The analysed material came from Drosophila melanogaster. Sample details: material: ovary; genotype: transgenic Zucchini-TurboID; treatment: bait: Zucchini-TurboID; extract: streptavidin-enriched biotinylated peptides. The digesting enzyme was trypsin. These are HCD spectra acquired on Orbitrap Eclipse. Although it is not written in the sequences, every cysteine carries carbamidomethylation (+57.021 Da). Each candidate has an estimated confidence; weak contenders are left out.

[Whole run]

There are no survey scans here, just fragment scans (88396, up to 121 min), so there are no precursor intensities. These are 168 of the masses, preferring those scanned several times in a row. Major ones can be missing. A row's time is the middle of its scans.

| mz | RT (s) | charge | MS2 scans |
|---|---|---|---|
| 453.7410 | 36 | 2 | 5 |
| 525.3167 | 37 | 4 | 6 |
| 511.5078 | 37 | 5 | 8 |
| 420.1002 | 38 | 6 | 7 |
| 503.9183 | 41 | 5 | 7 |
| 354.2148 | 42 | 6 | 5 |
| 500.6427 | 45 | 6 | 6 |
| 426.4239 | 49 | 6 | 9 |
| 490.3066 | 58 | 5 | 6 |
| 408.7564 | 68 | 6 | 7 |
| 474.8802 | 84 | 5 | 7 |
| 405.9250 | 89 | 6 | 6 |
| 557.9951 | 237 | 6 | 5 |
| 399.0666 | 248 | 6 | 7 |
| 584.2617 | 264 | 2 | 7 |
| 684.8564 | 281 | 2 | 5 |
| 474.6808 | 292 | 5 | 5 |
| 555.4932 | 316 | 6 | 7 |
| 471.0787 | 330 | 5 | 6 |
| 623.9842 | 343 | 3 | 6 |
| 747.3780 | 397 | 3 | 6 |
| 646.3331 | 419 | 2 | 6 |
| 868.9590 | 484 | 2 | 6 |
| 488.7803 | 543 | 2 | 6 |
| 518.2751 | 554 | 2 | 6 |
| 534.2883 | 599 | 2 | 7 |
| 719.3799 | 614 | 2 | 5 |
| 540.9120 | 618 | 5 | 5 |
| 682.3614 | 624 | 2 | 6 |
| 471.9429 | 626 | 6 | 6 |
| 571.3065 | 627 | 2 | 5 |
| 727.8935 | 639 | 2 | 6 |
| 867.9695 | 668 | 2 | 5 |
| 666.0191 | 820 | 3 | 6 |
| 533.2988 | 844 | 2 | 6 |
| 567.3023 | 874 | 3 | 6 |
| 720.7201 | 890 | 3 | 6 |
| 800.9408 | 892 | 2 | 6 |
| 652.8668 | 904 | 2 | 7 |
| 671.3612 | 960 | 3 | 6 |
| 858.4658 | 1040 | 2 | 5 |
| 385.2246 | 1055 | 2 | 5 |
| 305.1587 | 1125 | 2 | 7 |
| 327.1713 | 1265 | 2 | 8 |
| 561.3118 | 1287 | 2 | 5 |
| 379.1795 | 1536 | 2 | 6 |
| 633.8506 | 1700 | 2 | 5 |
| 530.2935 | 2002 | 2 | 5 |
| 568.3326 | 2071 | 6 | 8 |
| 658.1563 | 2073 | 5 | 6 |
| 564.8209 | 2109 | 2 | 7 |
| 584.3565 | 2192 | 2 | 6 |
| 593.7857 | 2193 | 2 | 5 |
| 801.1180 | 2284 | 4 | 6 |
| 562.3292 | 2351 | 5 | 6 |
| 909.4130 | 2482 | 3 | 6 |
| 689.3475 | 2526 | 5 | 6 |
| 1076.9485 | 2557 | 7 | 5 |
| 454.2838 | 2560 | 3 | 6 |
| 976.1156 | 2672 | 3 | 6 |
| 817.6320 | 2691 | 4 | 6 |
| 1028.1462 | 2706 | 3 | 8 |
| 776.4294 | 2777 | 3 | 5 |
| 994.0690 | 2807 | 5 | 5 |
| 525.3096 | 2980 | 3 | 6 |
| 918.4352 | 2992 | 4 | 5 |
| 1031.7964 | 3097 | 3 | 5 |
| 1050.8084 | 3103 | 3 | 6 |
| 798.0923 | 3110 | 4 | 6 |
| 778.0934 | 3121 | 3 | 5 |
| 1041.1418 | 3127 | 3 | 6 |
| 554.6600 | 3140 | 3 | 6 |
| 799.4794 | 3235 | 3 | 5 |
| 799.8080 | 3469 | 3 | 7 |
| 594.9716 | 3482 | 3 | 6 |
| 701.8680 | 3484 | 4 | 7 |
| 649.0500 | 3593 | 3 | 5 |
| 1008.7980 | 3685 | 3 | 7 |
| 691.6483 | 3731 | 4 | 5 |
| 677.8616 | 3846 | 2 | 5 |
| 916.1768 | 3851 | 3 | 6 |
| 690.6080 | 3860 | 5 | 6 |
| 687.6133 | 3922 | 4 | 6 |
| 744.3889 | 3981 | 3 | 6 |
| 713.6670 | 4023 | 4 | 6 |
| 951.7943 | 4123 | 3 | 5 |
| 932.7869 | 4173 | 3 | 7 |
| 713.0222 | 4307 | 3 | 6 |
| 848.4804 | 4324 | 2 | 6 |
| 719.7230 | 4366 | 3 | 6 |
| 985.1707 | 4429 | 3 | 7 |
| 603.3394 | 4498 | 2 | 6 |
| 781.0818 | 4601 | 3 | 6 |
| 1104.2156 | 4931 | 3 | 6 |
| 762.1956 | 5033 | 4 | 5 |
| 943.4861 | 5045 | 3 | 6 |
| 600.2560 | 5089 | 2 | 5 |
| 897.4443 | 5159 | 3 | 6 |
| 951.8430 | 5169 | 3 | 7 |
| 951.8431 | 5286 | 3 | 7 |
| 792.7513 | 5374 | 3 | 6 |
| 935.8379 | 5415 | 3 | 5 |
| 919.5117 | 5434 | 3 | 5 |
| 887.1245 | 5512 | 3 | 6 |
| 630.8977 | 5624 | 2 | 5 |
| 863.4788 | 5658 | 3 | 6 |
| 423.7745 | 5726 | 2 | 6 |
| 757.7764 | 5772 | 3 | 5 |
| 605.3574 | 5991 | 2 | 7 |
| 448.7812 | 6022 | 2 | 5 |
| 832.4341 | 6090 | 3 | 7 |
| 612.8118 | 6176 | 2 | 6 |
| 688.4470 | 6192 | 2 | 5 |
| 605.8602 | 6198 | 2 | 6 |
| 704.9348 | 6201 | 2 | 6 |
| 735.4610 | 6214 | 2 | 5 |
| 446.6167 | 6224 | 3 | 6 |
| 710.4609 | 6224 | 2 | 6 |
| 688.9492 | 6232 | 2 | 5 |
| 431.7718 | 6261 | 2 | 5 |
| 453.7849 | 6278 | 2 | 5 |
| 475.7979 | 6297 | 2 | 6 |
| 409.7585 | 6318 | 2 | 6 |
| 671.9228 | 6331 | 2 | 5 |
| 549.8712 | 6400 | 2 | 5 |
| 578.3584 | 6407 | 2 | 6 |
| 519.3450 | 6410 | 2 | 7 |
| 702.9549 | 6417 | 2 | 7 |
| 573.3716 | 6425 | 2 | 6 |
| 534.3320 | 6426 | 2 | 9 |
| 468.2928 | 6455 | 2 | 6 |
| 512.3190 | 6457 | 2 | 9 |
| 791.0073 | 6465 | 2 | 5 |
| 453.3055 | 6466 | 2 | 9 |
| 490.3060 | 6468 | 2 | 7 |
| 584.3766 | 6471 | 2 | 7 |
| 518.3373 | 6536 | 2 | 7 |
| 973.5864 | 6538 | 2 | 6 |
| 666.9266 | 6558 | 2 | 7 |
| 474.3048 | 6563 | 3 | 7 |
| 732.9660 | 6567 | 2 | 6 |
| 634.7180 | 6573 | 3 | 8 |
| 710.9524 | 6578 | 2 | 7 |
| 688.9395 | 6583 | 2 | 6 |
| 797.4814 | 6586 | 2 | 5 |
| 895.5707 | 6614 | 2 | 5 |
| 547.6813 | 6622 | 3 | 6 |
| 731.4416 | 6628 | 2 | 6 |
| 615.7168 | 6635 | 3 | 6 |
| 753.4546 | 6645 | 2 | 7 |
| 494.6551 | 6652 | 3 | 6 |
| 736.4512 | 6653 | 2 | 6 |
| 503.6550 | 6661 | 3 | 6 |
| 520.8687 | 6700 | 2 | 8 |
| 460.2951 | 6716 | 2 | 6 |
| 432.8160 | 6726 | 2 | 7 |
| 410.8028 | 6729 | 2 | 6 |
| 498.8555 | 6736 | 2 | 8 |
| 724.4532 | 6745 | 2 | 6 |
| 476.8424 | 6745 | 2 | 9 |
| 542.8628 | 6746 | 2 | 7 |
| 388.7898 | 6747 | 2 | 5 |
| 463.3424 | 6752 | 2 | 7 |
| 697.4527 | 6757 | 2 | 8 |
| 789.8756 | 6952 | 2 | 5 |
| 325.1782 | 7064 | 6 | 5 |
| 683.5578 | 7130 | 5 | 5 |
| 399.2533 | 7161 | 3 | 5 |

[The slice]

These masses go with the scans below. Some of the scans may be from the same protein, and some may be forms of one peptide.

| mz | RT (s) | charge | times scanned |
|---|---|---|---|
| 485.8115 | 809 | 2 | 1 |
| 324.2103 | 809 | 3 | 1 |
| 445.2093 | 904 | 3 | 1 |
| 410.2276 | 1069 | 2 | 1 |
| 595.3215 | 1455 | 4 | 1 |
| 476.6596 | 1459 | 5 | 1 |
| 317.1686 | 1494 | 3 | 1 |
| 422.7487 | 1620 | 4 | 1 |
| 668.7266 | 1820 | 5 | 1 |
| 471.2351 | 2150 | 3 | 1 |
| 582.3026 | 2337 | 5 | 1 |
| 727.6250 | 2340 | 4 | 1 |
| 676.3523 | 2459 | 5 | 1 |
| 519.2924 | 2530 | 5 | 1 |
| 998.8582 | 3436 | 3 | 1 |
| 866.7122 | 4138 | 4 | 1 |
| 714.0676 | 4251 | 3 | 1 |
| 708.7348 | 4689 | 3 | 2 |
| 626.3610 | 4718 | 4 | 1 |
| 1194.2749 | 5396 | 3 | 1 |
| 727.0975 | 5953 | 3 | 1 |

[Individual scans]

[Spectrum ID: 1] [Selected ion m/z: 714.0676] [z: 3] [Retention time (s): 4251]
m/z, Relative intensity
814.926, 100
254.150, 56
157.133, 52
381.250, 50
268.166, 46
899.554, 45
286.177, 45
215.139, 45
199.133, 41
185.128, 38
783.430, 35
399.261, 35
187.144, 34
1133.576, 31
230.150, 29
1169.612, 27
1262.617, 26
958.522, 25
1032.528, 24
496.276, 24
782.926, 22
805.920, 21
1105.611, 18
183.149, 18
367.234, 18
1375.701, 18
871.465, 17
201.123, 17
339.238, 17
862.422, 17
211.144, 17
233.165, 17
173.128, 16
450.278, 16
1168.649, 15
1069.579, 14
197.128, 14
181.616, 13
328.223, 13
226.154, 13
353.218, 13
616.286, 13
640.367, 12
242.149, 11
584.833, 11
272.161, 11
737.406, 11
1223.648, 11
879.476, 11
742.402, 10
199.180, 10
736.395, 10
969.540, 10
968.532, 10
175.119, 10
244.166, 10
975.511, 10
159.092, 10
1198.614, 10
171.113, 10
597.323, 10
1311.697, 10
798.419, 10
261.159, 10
Putative IDs:
1) AITLIPGVLETGLFVNM[+15.9949]AHK (prob. 0.99)
From: ribose-5-phosphate isomerase (CG30410, A9UNB7)
Peak assignments: 814.926 y15^2, 254.150 PGV internal, 157.133 a2, 381.250 b4-18, 268.166 b3-18, 286.177 b3, 185.128 b2, 783.430 y15-64^2 isotope, 399.261 b4, 1133.576 y10, 1262.617 y11, 1032.528 y9, 496.276 PGVLE internal, 782.926 y15-64^2, 805.920 y15-18^2, 367.234 IPGV internal, 1375.701 y12, 871.465 y16^2, 862.422 y7, 1069.579 y10-64, 328.223 ITL internal, 616.286 y5, 272.161 TGL internal, 969.540 y9-64 isotope, 968.532 y9-64, 975.511 y8, 1198.614 y11-64, 597.323 PGVLET internal, 1311.697 y12-64, 798.419 y7-64

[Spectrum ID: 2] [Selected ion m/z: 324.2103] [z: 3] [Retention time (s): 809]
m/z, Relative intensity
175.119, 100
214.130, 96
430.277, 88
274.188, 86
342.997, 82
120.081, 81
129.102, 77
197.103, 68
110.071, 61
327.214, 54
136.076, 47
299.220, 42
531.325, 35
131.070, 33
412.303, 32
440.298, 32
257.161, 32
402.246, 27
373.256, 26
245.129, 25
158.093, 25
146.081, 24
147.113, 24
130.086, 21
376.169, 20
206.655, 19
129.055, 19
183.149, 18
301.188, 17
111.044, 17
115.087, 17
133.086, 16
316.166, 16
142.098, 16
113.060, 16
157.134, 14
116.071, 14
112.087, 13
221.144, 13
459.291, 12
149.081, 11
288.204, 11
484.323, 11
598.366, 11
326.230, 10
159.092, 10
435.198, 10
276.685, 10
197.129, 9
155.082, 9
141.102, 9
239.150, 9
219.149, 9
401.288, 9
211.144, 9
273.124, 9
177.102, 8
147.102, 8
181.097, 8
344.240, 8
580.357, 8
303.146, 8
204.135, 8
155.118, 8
Putative IDs:
1) GRILTGVVR (prob. 0.99)
From: Small ribosomal subunit protein uS17 (RpS11, Q0E9B6)
Peak assignments: 175.119 y1, 214.130 b2, 430.277 y4, 274.188 y2, 197.103 b2-17, 327.214 b3, 299.220 a3, 531.325 y5, 412.303 a4, 440.298 b4, 257.161 y2-17, 373.256 y3, 158.093 y1-17, 112.087 imm(R-17), 484.323 RILT internal, 598.366 b6, 580.357 b6-18

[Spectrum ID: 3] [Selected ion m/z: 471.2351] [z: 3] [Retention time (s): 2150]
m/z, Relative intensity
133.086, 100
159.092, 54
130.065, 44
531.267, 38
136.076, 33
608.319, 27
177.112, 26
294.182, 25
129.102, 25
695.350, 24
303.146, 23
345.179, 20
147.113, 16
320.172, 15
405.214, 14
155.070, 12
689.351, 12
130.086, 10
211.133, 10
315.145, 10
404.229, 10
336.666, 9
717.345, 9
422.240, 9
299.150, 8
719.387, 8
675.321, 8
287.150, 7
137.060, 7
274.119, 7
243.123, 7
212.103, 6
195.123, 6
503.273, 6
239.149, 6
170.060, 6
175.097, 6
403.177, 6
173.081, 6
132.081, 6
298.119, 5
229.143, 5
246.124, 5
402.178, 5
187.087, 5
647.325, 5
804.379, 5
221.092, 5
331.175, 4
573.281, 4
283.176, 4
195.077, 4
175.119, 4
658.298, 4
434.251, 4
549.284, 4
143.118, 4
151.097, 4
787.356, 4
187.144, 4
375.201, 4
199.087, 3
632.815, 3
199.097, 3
Putative IDs:
1) YRPNWSWQFK (prob. 0.99)
From: Glutamine-dependent NAD(+) synthetase (Nadsyn, Q9VYA0)
Peak assignments: 159.092 imm(W), 531.267 b4, 136.076 imm(Y), 608.319 y4, 294.182 y2, 129.102 y1-18, 695.350 y5, 303.146 b2-17, 147.113 y1, 320.172 b2, 405.214 y3-17, 689.351 a5, 130.086 y1-17, 404.229 y3-18, 717.345 b5, 422.240 y3, 503.273 a4, 402.178 SWQ internal, 804.379 b6, 787.356 b6-17

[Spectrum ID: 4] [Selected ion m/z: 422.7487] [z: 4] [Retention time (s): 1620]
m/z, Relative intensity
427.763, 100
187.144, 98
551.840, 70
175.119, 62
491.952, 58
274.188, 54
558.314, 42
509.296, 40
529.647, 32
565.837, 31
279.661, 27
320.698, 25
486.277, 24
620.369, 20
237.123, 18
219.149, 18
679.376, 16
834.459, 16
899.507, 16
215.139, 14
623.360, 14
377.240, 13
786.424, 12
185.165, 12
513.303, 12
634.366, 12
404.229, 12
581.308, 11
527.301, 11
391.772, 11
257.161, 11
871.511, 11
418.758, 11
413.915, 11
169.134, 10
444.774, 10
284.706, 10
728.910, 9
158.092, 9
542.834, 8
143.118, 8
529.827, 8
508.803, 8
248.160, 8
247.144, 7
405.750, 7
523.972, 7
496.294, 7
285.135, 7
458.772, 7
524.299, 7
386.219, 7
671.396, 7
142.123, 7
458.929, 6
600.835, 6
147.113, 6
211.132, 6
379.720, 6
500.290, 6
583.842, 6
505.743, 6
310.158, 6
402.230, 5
Putative IDs:
1) TIVIRRDYLHFVR (prob. 0.99)
From: Small ribosomal subunit protein uS17 (RpS11, Q0E9B6)
Peak assignments: 427.763 b7^2, 187.144 a2, 175.119 y1, 491.952 y11^3, 274.188 y2, 558.314 y4, 509.296 b8^2, 529.647 y12^3, 565.837 b9^2, 279.661 y4^2, 219.149 FV-28 internal, 679.376 y10-17^2, 834.459 y6, 215.139 b2, 634.366 b10^2, 404.229 y3-17, 257.161 y2-17, 418.758 b7-18^2, 728.910 y11-17^2, 158.092 y1-17, 247.144 FV internal, 285.135 HF internal, 671.396 y5, 458.929 y10^3, 211.132 y3^2, 500.290 b8-18^2

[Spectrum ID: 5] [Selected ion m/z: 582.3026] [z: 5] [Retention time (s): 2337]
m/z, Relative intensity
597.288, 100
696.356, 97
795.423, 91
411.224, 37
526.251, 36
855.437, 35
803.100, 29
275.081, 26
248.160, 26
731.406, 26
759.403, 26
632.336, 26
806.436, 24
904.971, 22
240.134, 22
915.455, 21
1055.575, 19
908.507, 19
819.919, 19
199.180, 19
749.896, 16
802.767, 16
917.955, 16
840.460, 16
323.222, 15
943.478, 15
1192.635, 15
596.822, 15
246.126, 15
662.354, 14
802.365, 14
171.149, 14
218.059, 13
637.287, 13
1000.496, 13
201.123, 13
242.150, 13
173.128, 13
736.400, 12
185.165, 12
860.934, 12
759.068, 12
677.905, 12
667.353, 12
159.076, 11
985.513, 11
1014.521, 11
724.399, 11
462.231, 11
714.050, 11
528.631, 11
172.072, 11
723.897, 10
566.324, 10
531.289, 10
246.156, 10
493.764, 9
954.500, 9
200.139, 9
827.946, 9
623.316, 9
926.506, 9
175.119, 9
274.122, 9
Putative IDs:
1) GGGGCLLQEKVVASCAKHFIVVADYTK (prob. 0.99)
From: ribose-5-phosphate isomerase (CG30410, A9UNB7)
Peak assignments: 597.288 y5, 696.356 y6, 795.423 y7, 411.224 y3, 526.251 y4, 855.437 y15^2, 803.100 y21^3 isotope, 275.081 GGC internal, 248.160 y2, 904.971 y16^2, 1055.575 y9, 908.507 y8, 819.919 y14^2, 802.767 y21^3, 917.955 b18-18^2, 840.460 y22^3, 1192.635 y10, 596.822 y10^2, 246.126 CL-28 internal, 218.059 GC internal, 1000.496 b10, 242.150 LQ internal, 159.076 AS internal, 172.072 b3, 954.500 y17^2, 200.139 AK internal, 274.122 CL internal

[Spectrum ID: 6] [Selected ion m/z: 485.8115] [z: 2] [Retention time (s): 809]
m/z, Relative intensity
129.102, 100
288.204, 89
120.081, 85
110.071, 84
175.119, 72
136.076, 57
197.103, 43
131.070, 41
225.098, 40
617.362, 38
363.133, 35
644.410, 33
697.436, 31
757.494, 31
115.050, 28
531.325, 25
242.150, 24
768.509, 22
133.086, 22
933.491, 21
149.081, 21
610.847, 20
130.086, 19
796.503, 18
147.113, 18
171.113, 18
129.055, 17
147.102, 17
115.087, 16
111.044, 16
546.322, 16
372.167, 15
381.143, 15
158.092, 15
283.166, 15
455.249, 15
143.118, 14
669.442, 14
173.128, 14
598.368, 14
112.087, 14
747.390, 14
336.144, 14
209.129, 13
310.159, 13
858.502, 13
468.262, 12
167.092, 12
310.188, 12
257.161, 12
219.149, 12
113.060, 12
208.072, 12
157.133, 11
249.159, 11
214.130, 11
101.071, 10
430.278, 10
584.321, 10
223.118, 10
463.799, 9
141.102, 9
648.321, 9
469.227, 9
Same neutral mass as scan 2, at another charge and at about the same time. The peaks in common include that scan's b2, b6, y1, y4 and y5.
Putative IDs:
1) GRILTGVVR (prob. 0.99)
From: Small ribosomal subunit protein uS17 (RpS11, Q0E9B6)
Peak assignments: 175.119 y1, 197.103 b2-17, 644.410 y6, 697.436 b7, 757.494 y7, 531.325 y5, 768.509 a8, 796.503 b8, 158.092 y1-17, 669.442 a7, 598.368 b6, 112.087 imm(R-17), 310.188 b3-17, 257.161 y2-17, 214.130 b2, 430.278 y4

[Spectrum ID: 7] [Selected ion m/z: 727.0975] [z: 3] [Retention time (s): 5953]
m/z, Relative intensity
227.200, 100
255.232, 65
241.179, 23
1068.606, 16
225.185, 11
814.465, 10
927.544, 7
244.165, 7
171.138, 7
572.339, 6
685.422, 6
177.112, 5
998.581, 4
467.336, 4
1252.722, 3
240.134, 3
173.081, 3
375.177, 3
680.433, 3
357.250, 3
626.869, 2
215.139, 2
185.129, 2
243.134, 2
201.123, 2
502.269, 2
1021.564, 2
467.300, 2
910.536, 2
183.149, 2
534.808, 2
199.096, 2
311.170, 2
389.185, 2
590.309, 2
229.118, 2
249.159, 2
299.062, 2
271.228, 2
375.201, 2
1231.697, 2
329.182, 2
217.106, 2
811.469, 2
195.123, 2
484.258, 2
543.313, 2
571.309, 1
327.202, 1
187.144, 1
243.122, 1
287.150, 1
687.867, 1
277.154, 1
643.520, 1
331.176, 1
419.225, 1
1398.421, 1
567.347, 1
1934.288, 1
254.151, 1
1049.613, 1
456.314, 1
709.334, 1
Putative IDs:
1) ASVMLKPLIDIALEISQLPK (prob. 0.99)
From: Phosphoglucomutase 1 (Pgm1, Q9VUY9)
Peak assignments: 1068.606 b10, 814.465 y7, 927.544 y8, 244.165 y2, 572.339 y5, 685.422 y6, 998.581 y9, 1252.722 b12, 240.134 b3-18, 357.250 y3, 626.869 b12^2, 502.269 b5, 534.808 b10^2, 311.170 ISQ-18 internal, 389.185 b4, 329.182 ISQ internal, 484.258 b5-18

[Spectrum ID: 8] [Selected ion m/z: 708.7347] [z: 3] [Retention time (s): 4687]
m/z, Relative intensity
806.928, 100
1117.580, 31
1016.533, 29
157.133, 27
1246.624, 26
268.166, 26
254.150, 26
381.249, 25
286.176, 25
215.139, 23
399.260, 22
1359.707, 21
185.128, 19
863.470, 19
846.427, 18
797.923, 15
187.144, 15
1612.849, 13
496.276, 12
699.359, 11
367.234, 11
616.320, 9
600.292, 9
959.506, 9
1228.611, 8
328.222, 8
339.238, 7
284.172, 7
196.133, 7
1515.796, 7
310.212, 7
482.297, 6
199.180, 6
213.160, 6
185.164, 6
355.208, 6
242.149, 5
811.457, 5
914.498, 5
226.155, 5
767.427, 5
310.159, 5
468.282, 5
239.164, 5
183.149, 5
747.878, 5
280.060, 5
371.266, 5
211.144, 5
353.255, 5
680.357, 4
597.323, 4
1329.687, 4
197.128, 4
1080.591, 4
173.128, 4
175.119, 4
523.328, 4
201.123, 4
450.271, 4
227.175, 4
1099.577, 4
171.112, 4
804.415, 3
Against scan 1, the neutral mass is about 16.00 Da lighter. Recurring here: that scan's b2, b3 and b4. Shifted by that mass: that scan's y5 to 600.292, y7 to 846.427, y8 to 959.506, y9 to 1016.533, y10 to 1117.580.
Putative IDs:
1) AITLIPGVLETGLFVNMAHK (prob. 0.99)
From: ribose-5-phosphate isomerase (CG30410, A9UNB7)
Peak assignments: 806.928 y15^2, 1117.580 y10, 1016.533 y9, 157.133 a2, 1246.624 y11, 268.166 b3-18, 254.150 PGV internal, 381.249 b4-18, 286.176 b3, 215.139 IT internal, 399.260 b4, 1359.707 y12, 185.128 b2, 863.470 y16^2, 846.427 y7, 797.923 y15-18^2, 187.144 IT-28 internal, 1612.849 y15, 496.276 PGVLE internal, 699.359 y6, 367.234 IPGV internal, 600.292 y5, 959.506 y8, 1228.611 y11-18, 328.222 ITL internal, 284.172 y2, 1515.796 y14, 310.212 ITL-18 internal, 199.180 LI-28 internal, 213.160 VL internal, 185.164 VL-28 internal, 355.208 y3, 183.149 IP-28 internal, 371.266 a4, 211.144 IP internal, 680.357 y12^2, 597.323 PGVLET internal, 197.128 IT-18 internal, 227.175 LI internal, 1099.577 y10-18, 171.112 GL internal

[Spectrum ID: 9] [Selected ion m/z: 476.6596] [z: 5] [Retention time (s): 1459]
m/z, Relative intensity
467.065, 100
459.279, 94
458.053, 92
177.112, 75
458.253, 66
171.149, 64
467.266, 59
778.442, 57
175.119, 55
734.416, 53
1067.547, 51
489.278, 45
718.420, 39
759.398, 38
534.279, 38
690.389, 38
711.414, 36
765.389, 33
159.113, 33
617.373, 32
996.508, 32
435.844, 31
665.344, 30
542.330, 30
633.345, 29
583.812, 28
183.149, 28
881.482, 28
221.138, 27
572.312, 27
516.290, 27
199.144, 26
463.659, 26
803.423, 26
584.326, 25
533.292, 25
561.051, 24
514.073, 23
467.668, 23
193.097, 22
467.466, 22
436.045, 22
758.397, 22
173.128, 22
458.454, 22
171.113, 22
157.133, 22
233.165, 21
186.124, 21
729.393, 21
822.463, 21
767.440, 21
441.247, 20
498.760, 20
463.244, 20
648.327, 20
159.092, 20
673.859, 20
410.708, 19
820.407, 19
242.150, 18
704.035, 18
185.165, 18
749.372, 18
Putative IDs:
1) VVASCAKHFIVVADYTKNSIR isolated at M+1 (prob. 0.99)
From: ribose-5-phosphate isomerase (CG30410, A9UNB7)
Peak assignments: 171.149 a2, 175.119 y1, 1067.547 y9, 489.278 y4, 718.420 y6, 534.279 y9^2, 617.373 y5, 996.508 y8, 633.345 y11^2, 583.812 y10^2, 881.482 y7, 199.144 b2, 441.247 y7^2, 498.760 y8^2

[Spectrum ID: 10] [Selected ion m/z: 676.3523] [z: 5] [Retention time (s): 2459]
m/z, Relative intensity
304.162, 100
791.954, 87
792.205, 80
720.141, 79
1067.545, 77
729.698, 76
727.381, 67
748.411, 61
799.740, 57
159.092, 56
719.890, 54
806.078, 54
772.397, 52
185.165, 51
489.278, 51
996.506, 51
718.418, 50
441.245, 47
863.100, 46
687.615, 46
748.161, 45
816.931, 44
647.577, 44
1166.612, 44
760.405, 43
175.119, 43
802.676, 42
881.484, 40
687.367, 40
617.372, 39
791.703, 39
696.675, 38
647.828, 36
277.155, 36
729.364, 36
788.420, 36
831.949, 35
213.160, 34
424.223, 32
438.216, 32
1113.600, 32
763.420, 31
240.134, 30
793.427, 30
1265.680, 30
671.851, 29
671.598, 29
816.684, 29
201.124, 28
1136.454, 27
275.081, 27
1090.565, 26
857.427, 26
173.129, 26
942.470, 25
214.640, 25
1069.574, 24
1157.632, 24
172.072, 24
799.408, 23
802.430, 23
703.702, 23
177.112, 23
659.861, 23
Compared with scan 5, this peptide measures about 470.25 Da heavier. Shared peaks include that scan's b3. Moved by the same mass: scan 5's y2 to 718.418 (y6 here), y3 to 881.484 (y7 here), y4 to 996.506 (y8 here), y5 to 1067.545 (y9 here), y6 to 1166.612 (y10 here).
Putative IDs:
1) GGGGCLLQEKVVASCAKHFIVVADYTKNSIR (prob. 0.99)
From: ribose-5-phosphate isomerase (CG30410, A9UNB7)
Peak assignments: 1067.545 y9, 727.381 y19^3, 489.278 y4, 996.506 y8, 718.418 y6, 441.245 y7^2, 1166.612 y10, 760.405 y20^3, 175.119 y1, 881.484 y7, 617.372 y5, 831.949 y14^2, 763.420 y13^2, 793.427 y21^3, 1265.680 y11, 275.081 GGC internal, 1090.565 y19^2, 1069.574 y28^3, 172.072 b3, 703.702 y18^3

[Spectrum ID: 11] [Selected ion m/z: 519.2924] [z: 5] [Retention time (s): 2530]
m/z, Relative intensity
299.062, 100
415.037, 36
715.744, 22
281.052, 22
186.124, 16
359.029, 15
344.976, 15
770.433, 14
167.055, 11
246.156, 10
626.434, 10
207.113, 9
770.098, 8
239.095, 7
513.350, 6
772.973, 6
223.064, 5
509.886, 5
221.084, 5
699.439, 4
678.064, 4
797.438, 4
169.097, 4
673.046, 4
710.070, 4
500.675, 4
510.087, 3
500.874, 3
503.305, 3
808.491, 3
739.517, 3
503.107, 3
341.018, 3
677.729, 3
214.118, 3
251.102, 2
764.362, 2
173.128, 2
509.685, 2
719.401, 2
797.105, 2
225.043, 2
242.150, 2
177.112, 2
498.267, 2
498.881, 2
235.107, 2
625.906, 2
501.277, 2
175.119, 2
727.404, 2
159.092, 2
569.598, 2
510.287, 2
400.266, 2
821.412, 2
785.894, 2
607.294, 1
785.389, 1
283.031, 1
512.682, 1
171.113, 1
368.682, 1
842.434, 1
Putative IDs:
1) NVAYNCRVAFFNRQILLIRPK (prob. 0.99)
From: Glutamine-dependent NAD(+) synthetase (Nadsyn, Q9VYA0)
Peak assignments: 715.744 y17^3, 186.124 a2, 770.433 y18^3 isotope, 626.434 y5, 770.098 y18^3, 513.350 y4, 772.973 y12^2, 699.439 y11^2, 678.064 y16^3 isotope, 808.491 y13^2, 739.517 y6, 677.729 y16^3, 214.118 b2, 625.906 y10^2, 400.266 y3

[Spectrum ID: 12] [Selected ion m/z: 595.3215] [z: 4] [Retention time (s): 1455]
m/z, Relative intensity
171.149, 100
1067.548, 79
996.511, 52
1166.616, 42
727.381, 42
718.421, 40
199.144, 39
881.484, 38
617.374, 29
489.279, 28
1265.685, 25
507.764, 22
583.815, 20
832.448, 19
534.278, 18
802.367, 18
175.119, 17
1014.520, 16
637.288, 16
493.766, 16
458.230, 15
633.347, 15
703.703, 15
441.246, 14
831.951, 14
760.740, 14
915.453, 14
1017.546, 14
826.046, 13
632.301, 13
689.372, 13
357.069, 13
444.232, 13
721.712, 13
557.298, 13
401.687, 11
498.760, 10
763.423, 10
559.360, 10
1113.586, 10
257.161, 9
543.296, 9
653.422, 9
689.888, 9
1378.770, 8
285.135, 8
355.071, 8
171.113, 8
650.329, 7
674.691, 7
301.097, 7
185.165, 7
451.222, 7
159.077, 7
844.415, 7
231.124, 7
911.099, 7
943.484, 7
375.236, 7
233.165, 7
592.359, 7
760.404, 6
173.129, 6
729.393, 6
Against scan 10, the neutral mass is about 999.47 Da lighter. Recurring here: scan 10's y9, y10, y11, y13^2, y14^2, y18^3, y19^3 and y20^3.
Putative IDs:
1) VVASCAKHFIVVADYTKNSIR (prob. 0.99)
From: ribose-5-phosphate isomerase (CG30410, A9UNB7)
Peak assignments: 171.149 a2, 1067.548 y9, 996.511 y8, 1166.616 y10, 727.381 y19^3, 718.421 y6, 199.144 b2, 881.484 y7, 617.374 y5, 489.279 y4, 1265.685 y11, 583.815 y10^2, 832.448 y14^2 isotope, 534.278 y9^2, 175.119 y1, 633.347 y11^2, 703.703 y18^3, 441.246 y7^2, 831.951 y14^2, 760.740 y20^3 isotope, 557.298 b10^2, 498.760 y8^2, 763.423 y13^2, 1113.586 b10, 689.888 y12^2, 1378.770 y12, 285.135 HF internal, 171.113 VA internal, 674.691 y17^3, 159.077 AS internal, 375.236 y3, 760.404 y20^3

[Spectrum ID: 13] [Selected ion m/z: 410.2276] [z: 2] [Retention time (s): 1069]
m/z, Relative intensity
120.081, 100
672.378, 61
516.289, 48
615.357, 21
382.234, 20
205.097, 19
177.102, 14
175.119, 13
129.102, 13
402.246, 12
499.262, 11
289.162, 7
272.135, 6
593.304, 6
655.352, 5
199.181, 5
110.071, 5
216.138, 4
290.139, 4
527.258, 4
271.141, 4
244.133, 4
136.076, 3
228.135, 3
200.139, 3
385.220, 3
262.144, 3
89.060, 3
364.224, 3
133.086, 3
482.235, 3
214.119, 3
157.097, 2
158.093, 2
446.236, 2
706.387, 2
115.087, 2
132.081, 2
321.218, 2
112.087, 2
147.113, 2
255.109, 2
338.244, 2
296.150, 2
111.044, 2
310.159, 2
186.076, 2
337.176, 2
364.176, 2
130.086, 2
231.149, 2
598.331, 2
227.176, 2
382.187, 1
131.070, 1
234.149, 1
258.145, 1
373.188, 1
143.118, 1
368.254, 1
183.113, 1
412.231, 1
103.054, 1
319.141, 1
Putative IDs:
1) FGVNLNR (prob. 0.99)
From: Small ribosomal subunit protein uS17 (RpS11, Q0E9B6)
Peak assignments: 120.081 imm(F), 672.378 y6, 516.289 y4, 615.357 y5, 205.097 b2, 177.102 a2, 175.119 y1, 129.102 GV-28 internal, 402.246 y3, 499.262 y4-17, 289.162 y2, 272.135 y2-17, 655.352 y6-17, 271.141 GVN internal, 228.135 NL internal, 200.139 NL-28 internal, 385.220 y3-17, 214.119 VN internal, 157.097 GV internal, 158.093 y1-17, 112.087 imm(R-17), 598.331 y5-17

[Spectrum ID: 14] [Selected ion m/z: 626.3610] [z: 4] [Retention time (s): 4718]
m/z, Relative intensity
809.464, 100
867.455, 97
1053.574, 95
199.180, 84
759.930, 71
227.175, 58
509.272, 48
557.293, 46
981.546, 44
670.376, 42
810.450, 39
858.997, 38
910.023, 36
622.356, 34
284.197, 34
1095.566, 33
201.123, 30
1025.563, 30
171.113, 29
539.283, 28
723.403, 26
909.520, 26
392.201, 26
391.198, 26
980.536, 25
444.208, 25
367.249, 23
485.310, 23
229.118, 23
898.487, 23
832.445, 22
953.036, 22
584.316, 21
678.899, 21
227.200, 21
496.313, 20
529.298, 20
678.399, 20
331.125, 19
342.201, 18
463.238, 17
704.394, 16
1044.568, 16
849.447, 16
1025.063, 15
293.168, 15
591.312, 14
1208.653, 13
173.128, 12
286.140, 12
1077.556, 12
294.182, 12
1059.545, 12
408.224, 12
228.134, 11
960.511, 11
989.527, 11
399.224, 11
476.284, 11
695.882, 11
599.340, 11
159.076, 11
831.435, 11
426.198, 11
Putative IDs:
1) ILGIGSGSTVVYAVQRIAERVWK (prob. 0.99)
From: ribose-5-phosphate isomerase (CG30410, A9UNB7)
Peak assignments: 809.464 y13^2, 1053.574 y19^2, 199.180 a2, 759.930 y12^2, 227.175 b2, 981.546 y17^2, 858.997 y14^2, 910.023 y15^2 isotope, 284.197 b3, 1025.563 y18^2 isotope, 909.520 y15^2, 953.036 y16^2, 678.899 y11^2 isotope, 678.399 y11^2, 1044.568 y19-18^2, 1025.063 y18^2, 228.134 GIG internal
Probably co-isolated: TATFSIAILQQIDTSIR/3 at m/z 626.68, with 476.284 y4, 591.312 y5, 704.394 y6, 832.445 y7, 960.511 y8

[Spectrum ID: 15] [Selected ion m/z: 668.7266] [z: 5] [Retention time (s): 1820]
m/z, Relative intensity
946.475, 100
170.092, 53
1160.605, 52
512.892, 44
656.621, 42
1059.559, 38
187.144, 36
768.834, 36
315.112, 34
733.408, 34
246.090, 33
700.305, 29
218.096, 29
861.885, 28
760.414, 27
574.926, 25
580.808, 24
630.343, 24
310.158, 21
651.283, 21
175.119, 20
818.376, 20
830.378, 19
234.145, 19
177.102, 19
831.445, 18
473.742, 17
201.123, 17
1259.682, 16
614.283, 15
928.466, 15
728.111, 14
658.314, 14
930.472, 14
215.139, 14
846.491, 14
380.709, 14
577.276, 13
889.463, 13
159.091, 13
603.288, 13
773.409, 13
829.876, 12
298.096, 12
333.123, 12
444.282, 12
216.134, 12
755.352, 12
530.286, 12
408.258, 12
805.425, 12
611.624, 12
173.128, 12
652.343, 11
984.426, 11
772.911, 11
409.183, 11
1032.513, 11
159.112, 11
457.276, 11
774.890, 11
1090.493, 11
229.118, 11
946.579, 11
Putative IDs:
1) NMSVHCSPVFRDVEHGDIVTIGECRPLSK (prob. 0.99)
From: Small ribosomal subunit protein uS17 (RpS11, Q0E9B6)
Peak assignments: 946.475 y8, 1160.605 y10, 656.621 b17^3, 1059.559 y9, 187.144 TI-28 internal, 315.112 b3-18, 246.090 b2, 218.096 a2, 760.414 y6, 580.808 y10^2, 630.343 y11^2, 830.378 b14^2 isotope, 234.145 y2, 473.742 y8^2, 201.123 VT internal, 1259.682 y11, 928.466 y8-18, 215.139 TI internal, 380.709 y6^2, 889.463 y7, 773.409 y14^2 isotope, 829.876 b14^2, 298.096 HC internal, 333.123 b3, 444.282 y4, 216.134 y2-18, 530.286 y9^2, 173.128 VT-28 internal, 984.426 b17^2, 772.911 y14^2, 1090.493 b19^2, 229.118 VE internal

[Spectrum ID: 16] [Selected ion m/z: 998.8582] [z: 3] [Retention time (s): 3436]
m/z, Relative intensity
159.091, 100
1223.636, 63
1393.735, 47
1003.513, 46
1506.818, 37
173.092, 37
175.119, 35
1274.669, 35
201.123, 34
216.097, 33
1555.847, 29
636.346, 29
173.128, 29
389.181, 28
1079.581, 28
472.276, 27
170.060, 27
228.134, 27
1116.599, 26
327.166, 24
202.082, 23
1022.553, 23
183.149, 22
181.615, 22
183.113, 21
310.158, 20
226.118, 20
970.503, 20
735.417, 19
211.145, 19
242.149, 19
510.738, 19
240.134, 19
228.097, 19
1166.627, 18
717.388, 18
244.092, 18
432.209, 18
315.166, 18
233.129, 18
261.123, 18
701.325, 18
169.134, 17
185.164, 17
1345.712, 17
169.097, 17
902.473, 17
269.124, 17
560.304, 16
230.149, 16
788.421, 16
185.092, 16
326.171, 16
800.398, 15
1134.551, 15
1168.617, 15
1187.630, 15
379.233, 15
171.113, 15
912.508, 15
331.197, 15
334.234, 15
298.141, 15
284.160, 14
Putative IDs:
1) TAVDQWVTEDTKILGIGSGSTVVYAVQR isolated at M+1 (prob. 0.90)
From: ribose-5-phosphate isomerase (CG30410, A9UNB7)
Peak assignments: 159.091 imm(W), 1223.636 y12, 1393.735 y14, 1506.818 y15, 173.092 b2, 175.119 y1, 636.346 y5, 1079.581 y10, 228.134 GIG internal, 202.082 GSG internal, 1022.553 y9, 310.158 y5-17^2, 735.417 y6, 1166.627 y11, 315.166 GIGS internal, 701.325 b6, 800.398 b7

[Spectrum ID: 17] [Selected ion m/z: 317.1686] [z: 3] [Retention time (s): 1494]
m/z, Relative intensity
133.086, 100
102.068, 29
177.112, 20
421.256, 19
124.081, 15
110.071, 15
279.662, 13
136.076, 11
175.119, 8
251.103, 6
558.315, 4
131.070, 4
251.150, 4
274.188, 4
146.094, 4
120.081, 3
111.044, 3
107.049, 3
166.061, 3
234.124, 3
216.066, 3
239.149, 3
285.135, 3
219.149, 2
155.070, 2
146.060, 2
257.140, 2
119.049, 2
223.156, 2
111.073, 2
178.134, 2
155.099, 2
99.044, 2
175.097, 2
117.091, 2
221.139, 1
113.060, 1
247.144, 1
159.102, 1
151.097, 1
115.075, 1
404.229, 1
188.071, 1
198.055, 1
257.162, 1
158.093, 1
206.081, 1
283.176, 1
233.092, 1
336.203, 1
Compared with scan 4, the neutral mass is about 738.48 Da lighter. The peaks in common include scan 4's y1, y2, y4 and y4^2.
Putative IDs:
1) DYLHFVR (prob. 0.99)
From: Small ribosomal subunit protein uS17 (RpS11, Q0E9B6)
Peak assignments: 421.256 y3, 110.071 imm(H), 279.662 y4^2, 136.076 imm(Y), 175.119 y1, 251.103 a2, 558.315 y4, 274.188 y2, 120.081 imm(F), 111.073 imm(H) isotope, 404.229 y3-17, 257.162 y2-17, 158.093 y1-17, 336.203 y5^2

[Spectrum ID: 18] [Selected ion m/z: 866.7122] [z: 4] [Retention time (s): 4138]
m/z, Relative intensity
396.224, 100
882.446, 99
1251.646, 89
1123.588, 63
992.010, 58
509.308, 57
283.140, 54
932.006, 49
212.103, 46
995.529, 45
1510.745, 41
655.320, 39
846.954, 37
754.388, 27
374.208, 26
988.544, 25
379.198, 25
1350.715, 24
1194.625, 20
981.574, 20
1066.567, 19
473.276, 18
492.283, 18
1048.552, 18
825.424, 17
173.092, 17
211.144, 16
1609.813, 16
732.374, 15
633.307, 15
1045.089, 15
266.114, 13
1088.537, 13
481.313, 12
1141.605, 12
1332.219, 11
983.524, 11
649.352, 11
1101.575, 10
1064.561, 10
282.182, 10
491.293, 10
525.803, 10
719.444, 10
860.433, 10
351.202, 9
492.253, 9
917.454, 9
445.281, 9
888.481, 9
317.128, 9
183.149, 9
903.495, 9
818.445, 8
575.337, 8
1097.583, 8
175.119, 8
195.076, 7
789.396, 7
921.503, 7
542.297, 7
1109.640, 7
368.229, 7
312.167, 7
Putative IDs:
1) TAVDQWVTEDTKILGIGSGSTVVYAVQRIAER isolated at M+1 (prob. 0.90)
From: ribose-5-phosphate isomerase (CG30410, A9UNB7)
Peak assignments: 932.006 y18^2, 846.954 y16^2, 988.544 y19^2, 173.092 b2, 1045.089 y20^2, 1332.219 y25^2, 983.524 y27^3, 1064.561 y29^3, 888.481 y25^3, 903.495 y17^2, 818.445 y15^2, 1097.583 y30^3, 175.119 y1, 921.503 y26^3

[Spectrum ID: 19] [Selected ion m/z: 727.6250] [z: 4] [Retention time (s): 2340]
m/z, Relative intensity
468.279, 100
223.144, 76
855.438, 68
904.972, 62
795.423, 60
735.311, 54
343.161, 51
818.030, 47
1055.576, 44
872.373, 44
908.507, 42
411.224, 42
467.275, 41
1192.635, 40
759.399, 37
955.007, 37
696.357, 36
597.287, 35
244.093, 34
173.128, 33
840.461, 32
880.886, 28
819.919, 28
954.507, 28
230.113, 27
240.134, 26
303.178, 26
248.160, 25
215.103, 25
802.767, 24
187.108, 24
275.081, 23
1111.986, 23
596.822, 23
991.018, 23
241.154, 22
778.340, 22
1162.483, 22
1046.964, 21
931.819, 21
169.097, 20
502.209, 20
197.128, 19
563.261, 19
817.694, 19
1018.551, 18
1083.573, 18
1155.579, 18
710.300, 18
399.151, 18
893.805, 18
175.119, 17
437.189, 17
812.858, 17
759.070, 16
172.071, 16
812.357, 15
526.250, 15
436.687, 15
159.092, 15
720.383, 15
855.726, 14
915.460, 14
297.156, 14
Same neutral mass as scan 5, at another charge and at about the same time. The peaks in common include scan 5's y10, y10^2, y14^2, y15^2, y16^2, y17^2, y21^3 and y22^3.
Putative IDs:
1) GGGGCLLQEKVVASCAKHFIVVADYTK (prob. 0.99)
From: ribose-5-phosphate isomerase (CG30410, A9UNB7)
Peak assignments: 855.438 y15^2, 904.972 y16^2, 795.423 y7, 1055.576 y9, 908.507 y8, 411.224 y3, 1192.635 y10, 955.007 y17^2 isotope, 696.357 y6, 597.287 y5, 840.461 y22^3, 819.919 y14^2, 954.507 y17^2, 248.160 y2, 802.767 y21^3, 275.081 GGC internal, 596.822 y10^2, 931.819 y25^3, 502.209 b6, 1018.551 y18^2, 893.805 y23^3, 172.071 b3, 526.250 y4
Probably co-isolated: VDQLTQEMSIHNFTVSAMHGDMEQR/4 at m/z 726.83, with 175.119 y1, 215.103 b2, 303.178 y2, 343.161 b3, 563.261 y4, 735.311 y6, 872.373 y7

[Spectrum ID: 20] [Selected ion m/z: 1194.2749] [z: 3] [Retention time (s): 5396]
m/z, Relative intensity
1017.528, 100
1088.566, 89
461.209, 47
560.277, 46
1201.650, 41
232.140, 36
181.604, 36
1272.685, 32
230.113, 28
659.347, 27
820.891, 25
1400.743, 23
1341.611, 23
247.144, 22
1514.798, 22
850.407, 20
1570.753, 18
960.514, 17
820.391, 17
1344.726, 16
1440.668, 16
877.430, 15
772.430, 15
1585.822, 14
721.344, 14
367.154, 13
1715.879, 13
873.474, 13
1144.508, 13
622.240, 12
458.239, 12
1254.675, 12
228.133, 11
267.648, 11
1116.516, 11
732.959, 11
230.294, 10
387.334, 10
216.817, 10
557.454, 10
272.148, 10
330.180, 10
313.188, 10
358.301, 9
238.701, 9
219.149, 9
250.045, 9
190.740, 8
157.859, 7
Putative IDs:
1) VFTQPNYTENFVQAILEANGAALAGSTLVVGGDGR isolated at M+1 (prob. 0.99)
From: Phosphoglucomutase 1 (Pgm1, Q9VUY9)
Peak assignments: 1017.528 y11, 1088.566 y12, 461.209 y5, 560.277 y6, 1201.650 y13, 232.140 y2, 1272.685 y14, 230.113 TQ internal, 659.347 y7, 1400.743 y16, 1341.611 b11, 247.144 b2, 1514.798 y17, 850.407 b7, 960.514 y10, 1440.668 b12, 772.430 y8, 1585.822 y18, 873.474 y9, 458.239 b4-18, 1254.675 y14-18, 228.133 VQ internal, 330.180 y7^2, 313.188 QAI internal, 219.149 a2

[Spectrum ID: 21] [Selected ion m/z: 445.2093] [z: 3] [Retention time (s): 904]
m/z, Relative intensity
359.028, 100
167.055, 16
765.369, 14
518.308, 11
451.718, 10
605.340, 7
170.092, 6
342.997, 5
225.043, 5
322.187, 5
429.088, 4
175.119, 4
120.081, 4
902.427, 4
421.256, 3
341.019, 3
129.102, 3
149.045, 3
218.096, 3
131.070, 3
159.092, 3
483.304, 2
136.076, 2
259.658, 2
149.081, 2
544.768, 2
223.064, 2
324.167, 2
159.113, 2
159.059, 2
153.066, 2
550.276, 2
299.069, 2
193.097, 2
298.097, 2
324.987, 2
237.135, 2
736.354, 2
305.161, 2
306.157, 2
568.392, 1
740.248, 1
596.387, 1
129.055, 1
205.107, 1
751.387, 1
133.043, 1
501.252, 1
Putative IDs:
1) NMSVHCSPVFR (prob. 0.99)
From: Small ribosomal subunit protein uS17 (RpS11, Q0E9B6)
Peak assignments: 765.369 y6, 518.308 y4, 451.718 y7^2, 605.340 y5, 322.187 y2, 175.119 y1, 120.081 imm(F), 902.427 y7, 421.256 y3, 218.096 a2, 259.658 y4^2, 544.768 y9^2, 324.167 SVH internal, 305.161 y2-17, 306.157 SVH-18 internal, 133.043 imm(C(cam)), 501.252 y8^2
Probably co-isolated: RAVVGIWSCKR/3 at m/z 444.58, with 483.304 b5, 550.276 y4, 596.387 b6, 736.354 y5

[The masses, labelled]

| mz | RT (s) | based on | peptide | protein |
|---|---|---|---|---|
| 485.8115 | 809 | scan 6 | GRILTGVVR | RpS11 |
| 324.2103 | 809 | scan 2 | GRILTGVVR | RpS11 |
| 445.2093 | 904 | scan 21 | NMSVHCSPVFR | RpS11 |
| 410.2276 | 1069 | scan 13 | FGVNLNR | RpS11 |
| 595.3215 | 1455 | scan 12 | VVASCAKHFIVVADYTKNSIR | ribose-5-phosphate isomerase (A9UNB7) |
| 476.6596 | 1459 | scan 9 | VVASCAKHFIVVADYTKNSIR isolated at M+1 | ribose-5-phosphate isomerase (A9UNB7) |
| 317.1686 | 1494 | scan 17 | DYLHFVR | RpS11 |
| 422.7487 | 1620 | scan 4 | TIVIRRDYLHFVR | RpS11 |
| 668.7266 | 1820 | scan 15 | NMSVHCSPVFRDVEHGDIVTIGECRPLSK | RpS11 |
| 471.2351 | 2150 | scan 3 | YRPNWSWQFK | Nadsyn |
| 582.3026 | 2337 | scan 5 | GGGGCLLQEKVVASCAKHFIVVADYTK | ribose-5-phosphate isomerase (A9UNB7) |
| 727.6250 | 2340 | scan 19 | GGGGCLLQEKVVASCAKHFIVVADYTK | ribose-5-phosphate isomerase (A9UNB7) |
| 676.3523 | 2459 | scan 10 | GGGGCLLQEKVVASCAKHFIVVADYTKNSIR | ribose-5-phosphate isomerase (A9UNB7) |
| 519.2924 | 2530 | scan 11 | NVAYNCRVAFFNRQILLIRPK | Nadsyn |
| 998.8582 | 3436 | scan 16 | TAVDQWVTEDTKILGIGSGSTVVYAVQR isolated at M+1 | ribose-5-phosphate isomerase (A9UNB7) |
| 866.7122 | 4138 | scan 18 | TAVDQWVTEDTKILGIGSGSTVVYAVQRIAER isolated at M+1 | ribose-5-phosphate isomerase (A9UNB7) |
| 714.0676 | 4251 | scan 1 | AITLIPGVLETGLFVNM[+15.9949]AHK | ribose-5-phosphate isomerase (A9UNB7) |
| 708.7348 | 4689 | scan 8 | AITLIPGVLETGLFVNMAHK | ribose-5-phosphate isomerase (A9UNB7) |
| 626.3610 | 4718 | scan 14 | ILGIGSGSTVVYAVQRIAERVWK | ribose-5-phosphate isomerase (A9UNB7) |
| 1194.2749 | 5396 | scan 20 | VFTQPNYTENFVQAILEANGAALAGSTLVVGGDGR isolated at M+1 | Pgm1 |
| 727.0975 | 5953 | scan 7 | ASVMLKPLIDIALEISQLPK | Pgm1 |

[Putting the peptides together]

- Scans 1, 5, 8, 9, 10, 12, 14, 16, 18 and 19: 7 peptides of ribose-5-phosphate isomerase (CG30410, A9UNB7). These scans cover residues 55-89, 144-174 and 246-265 of its 280 residues.
- Scans 2, 4, 6, 13, 15, 17 and 21: 6 peptides of Small ribosomal subunit protein uS17 (RpS11, Q0E9B6). These scans cover residues 13-19, 67-75, 82-94 and 105-133 of its 155 residues.
- Scans 3 and 11: 2 peptides of Glutamine-dependent NAD(+) synthetase (Nadsyn, Q9VYA0). These scans cover residues 94-114 and 677-686 of its 787 residues.
- Scans 7 and 20: 2 peptides of Phosphoglucomutase 1 (Pgm1, Q9VUY9). These scans cover residues 29-63 and 530-549 of its 560 residues.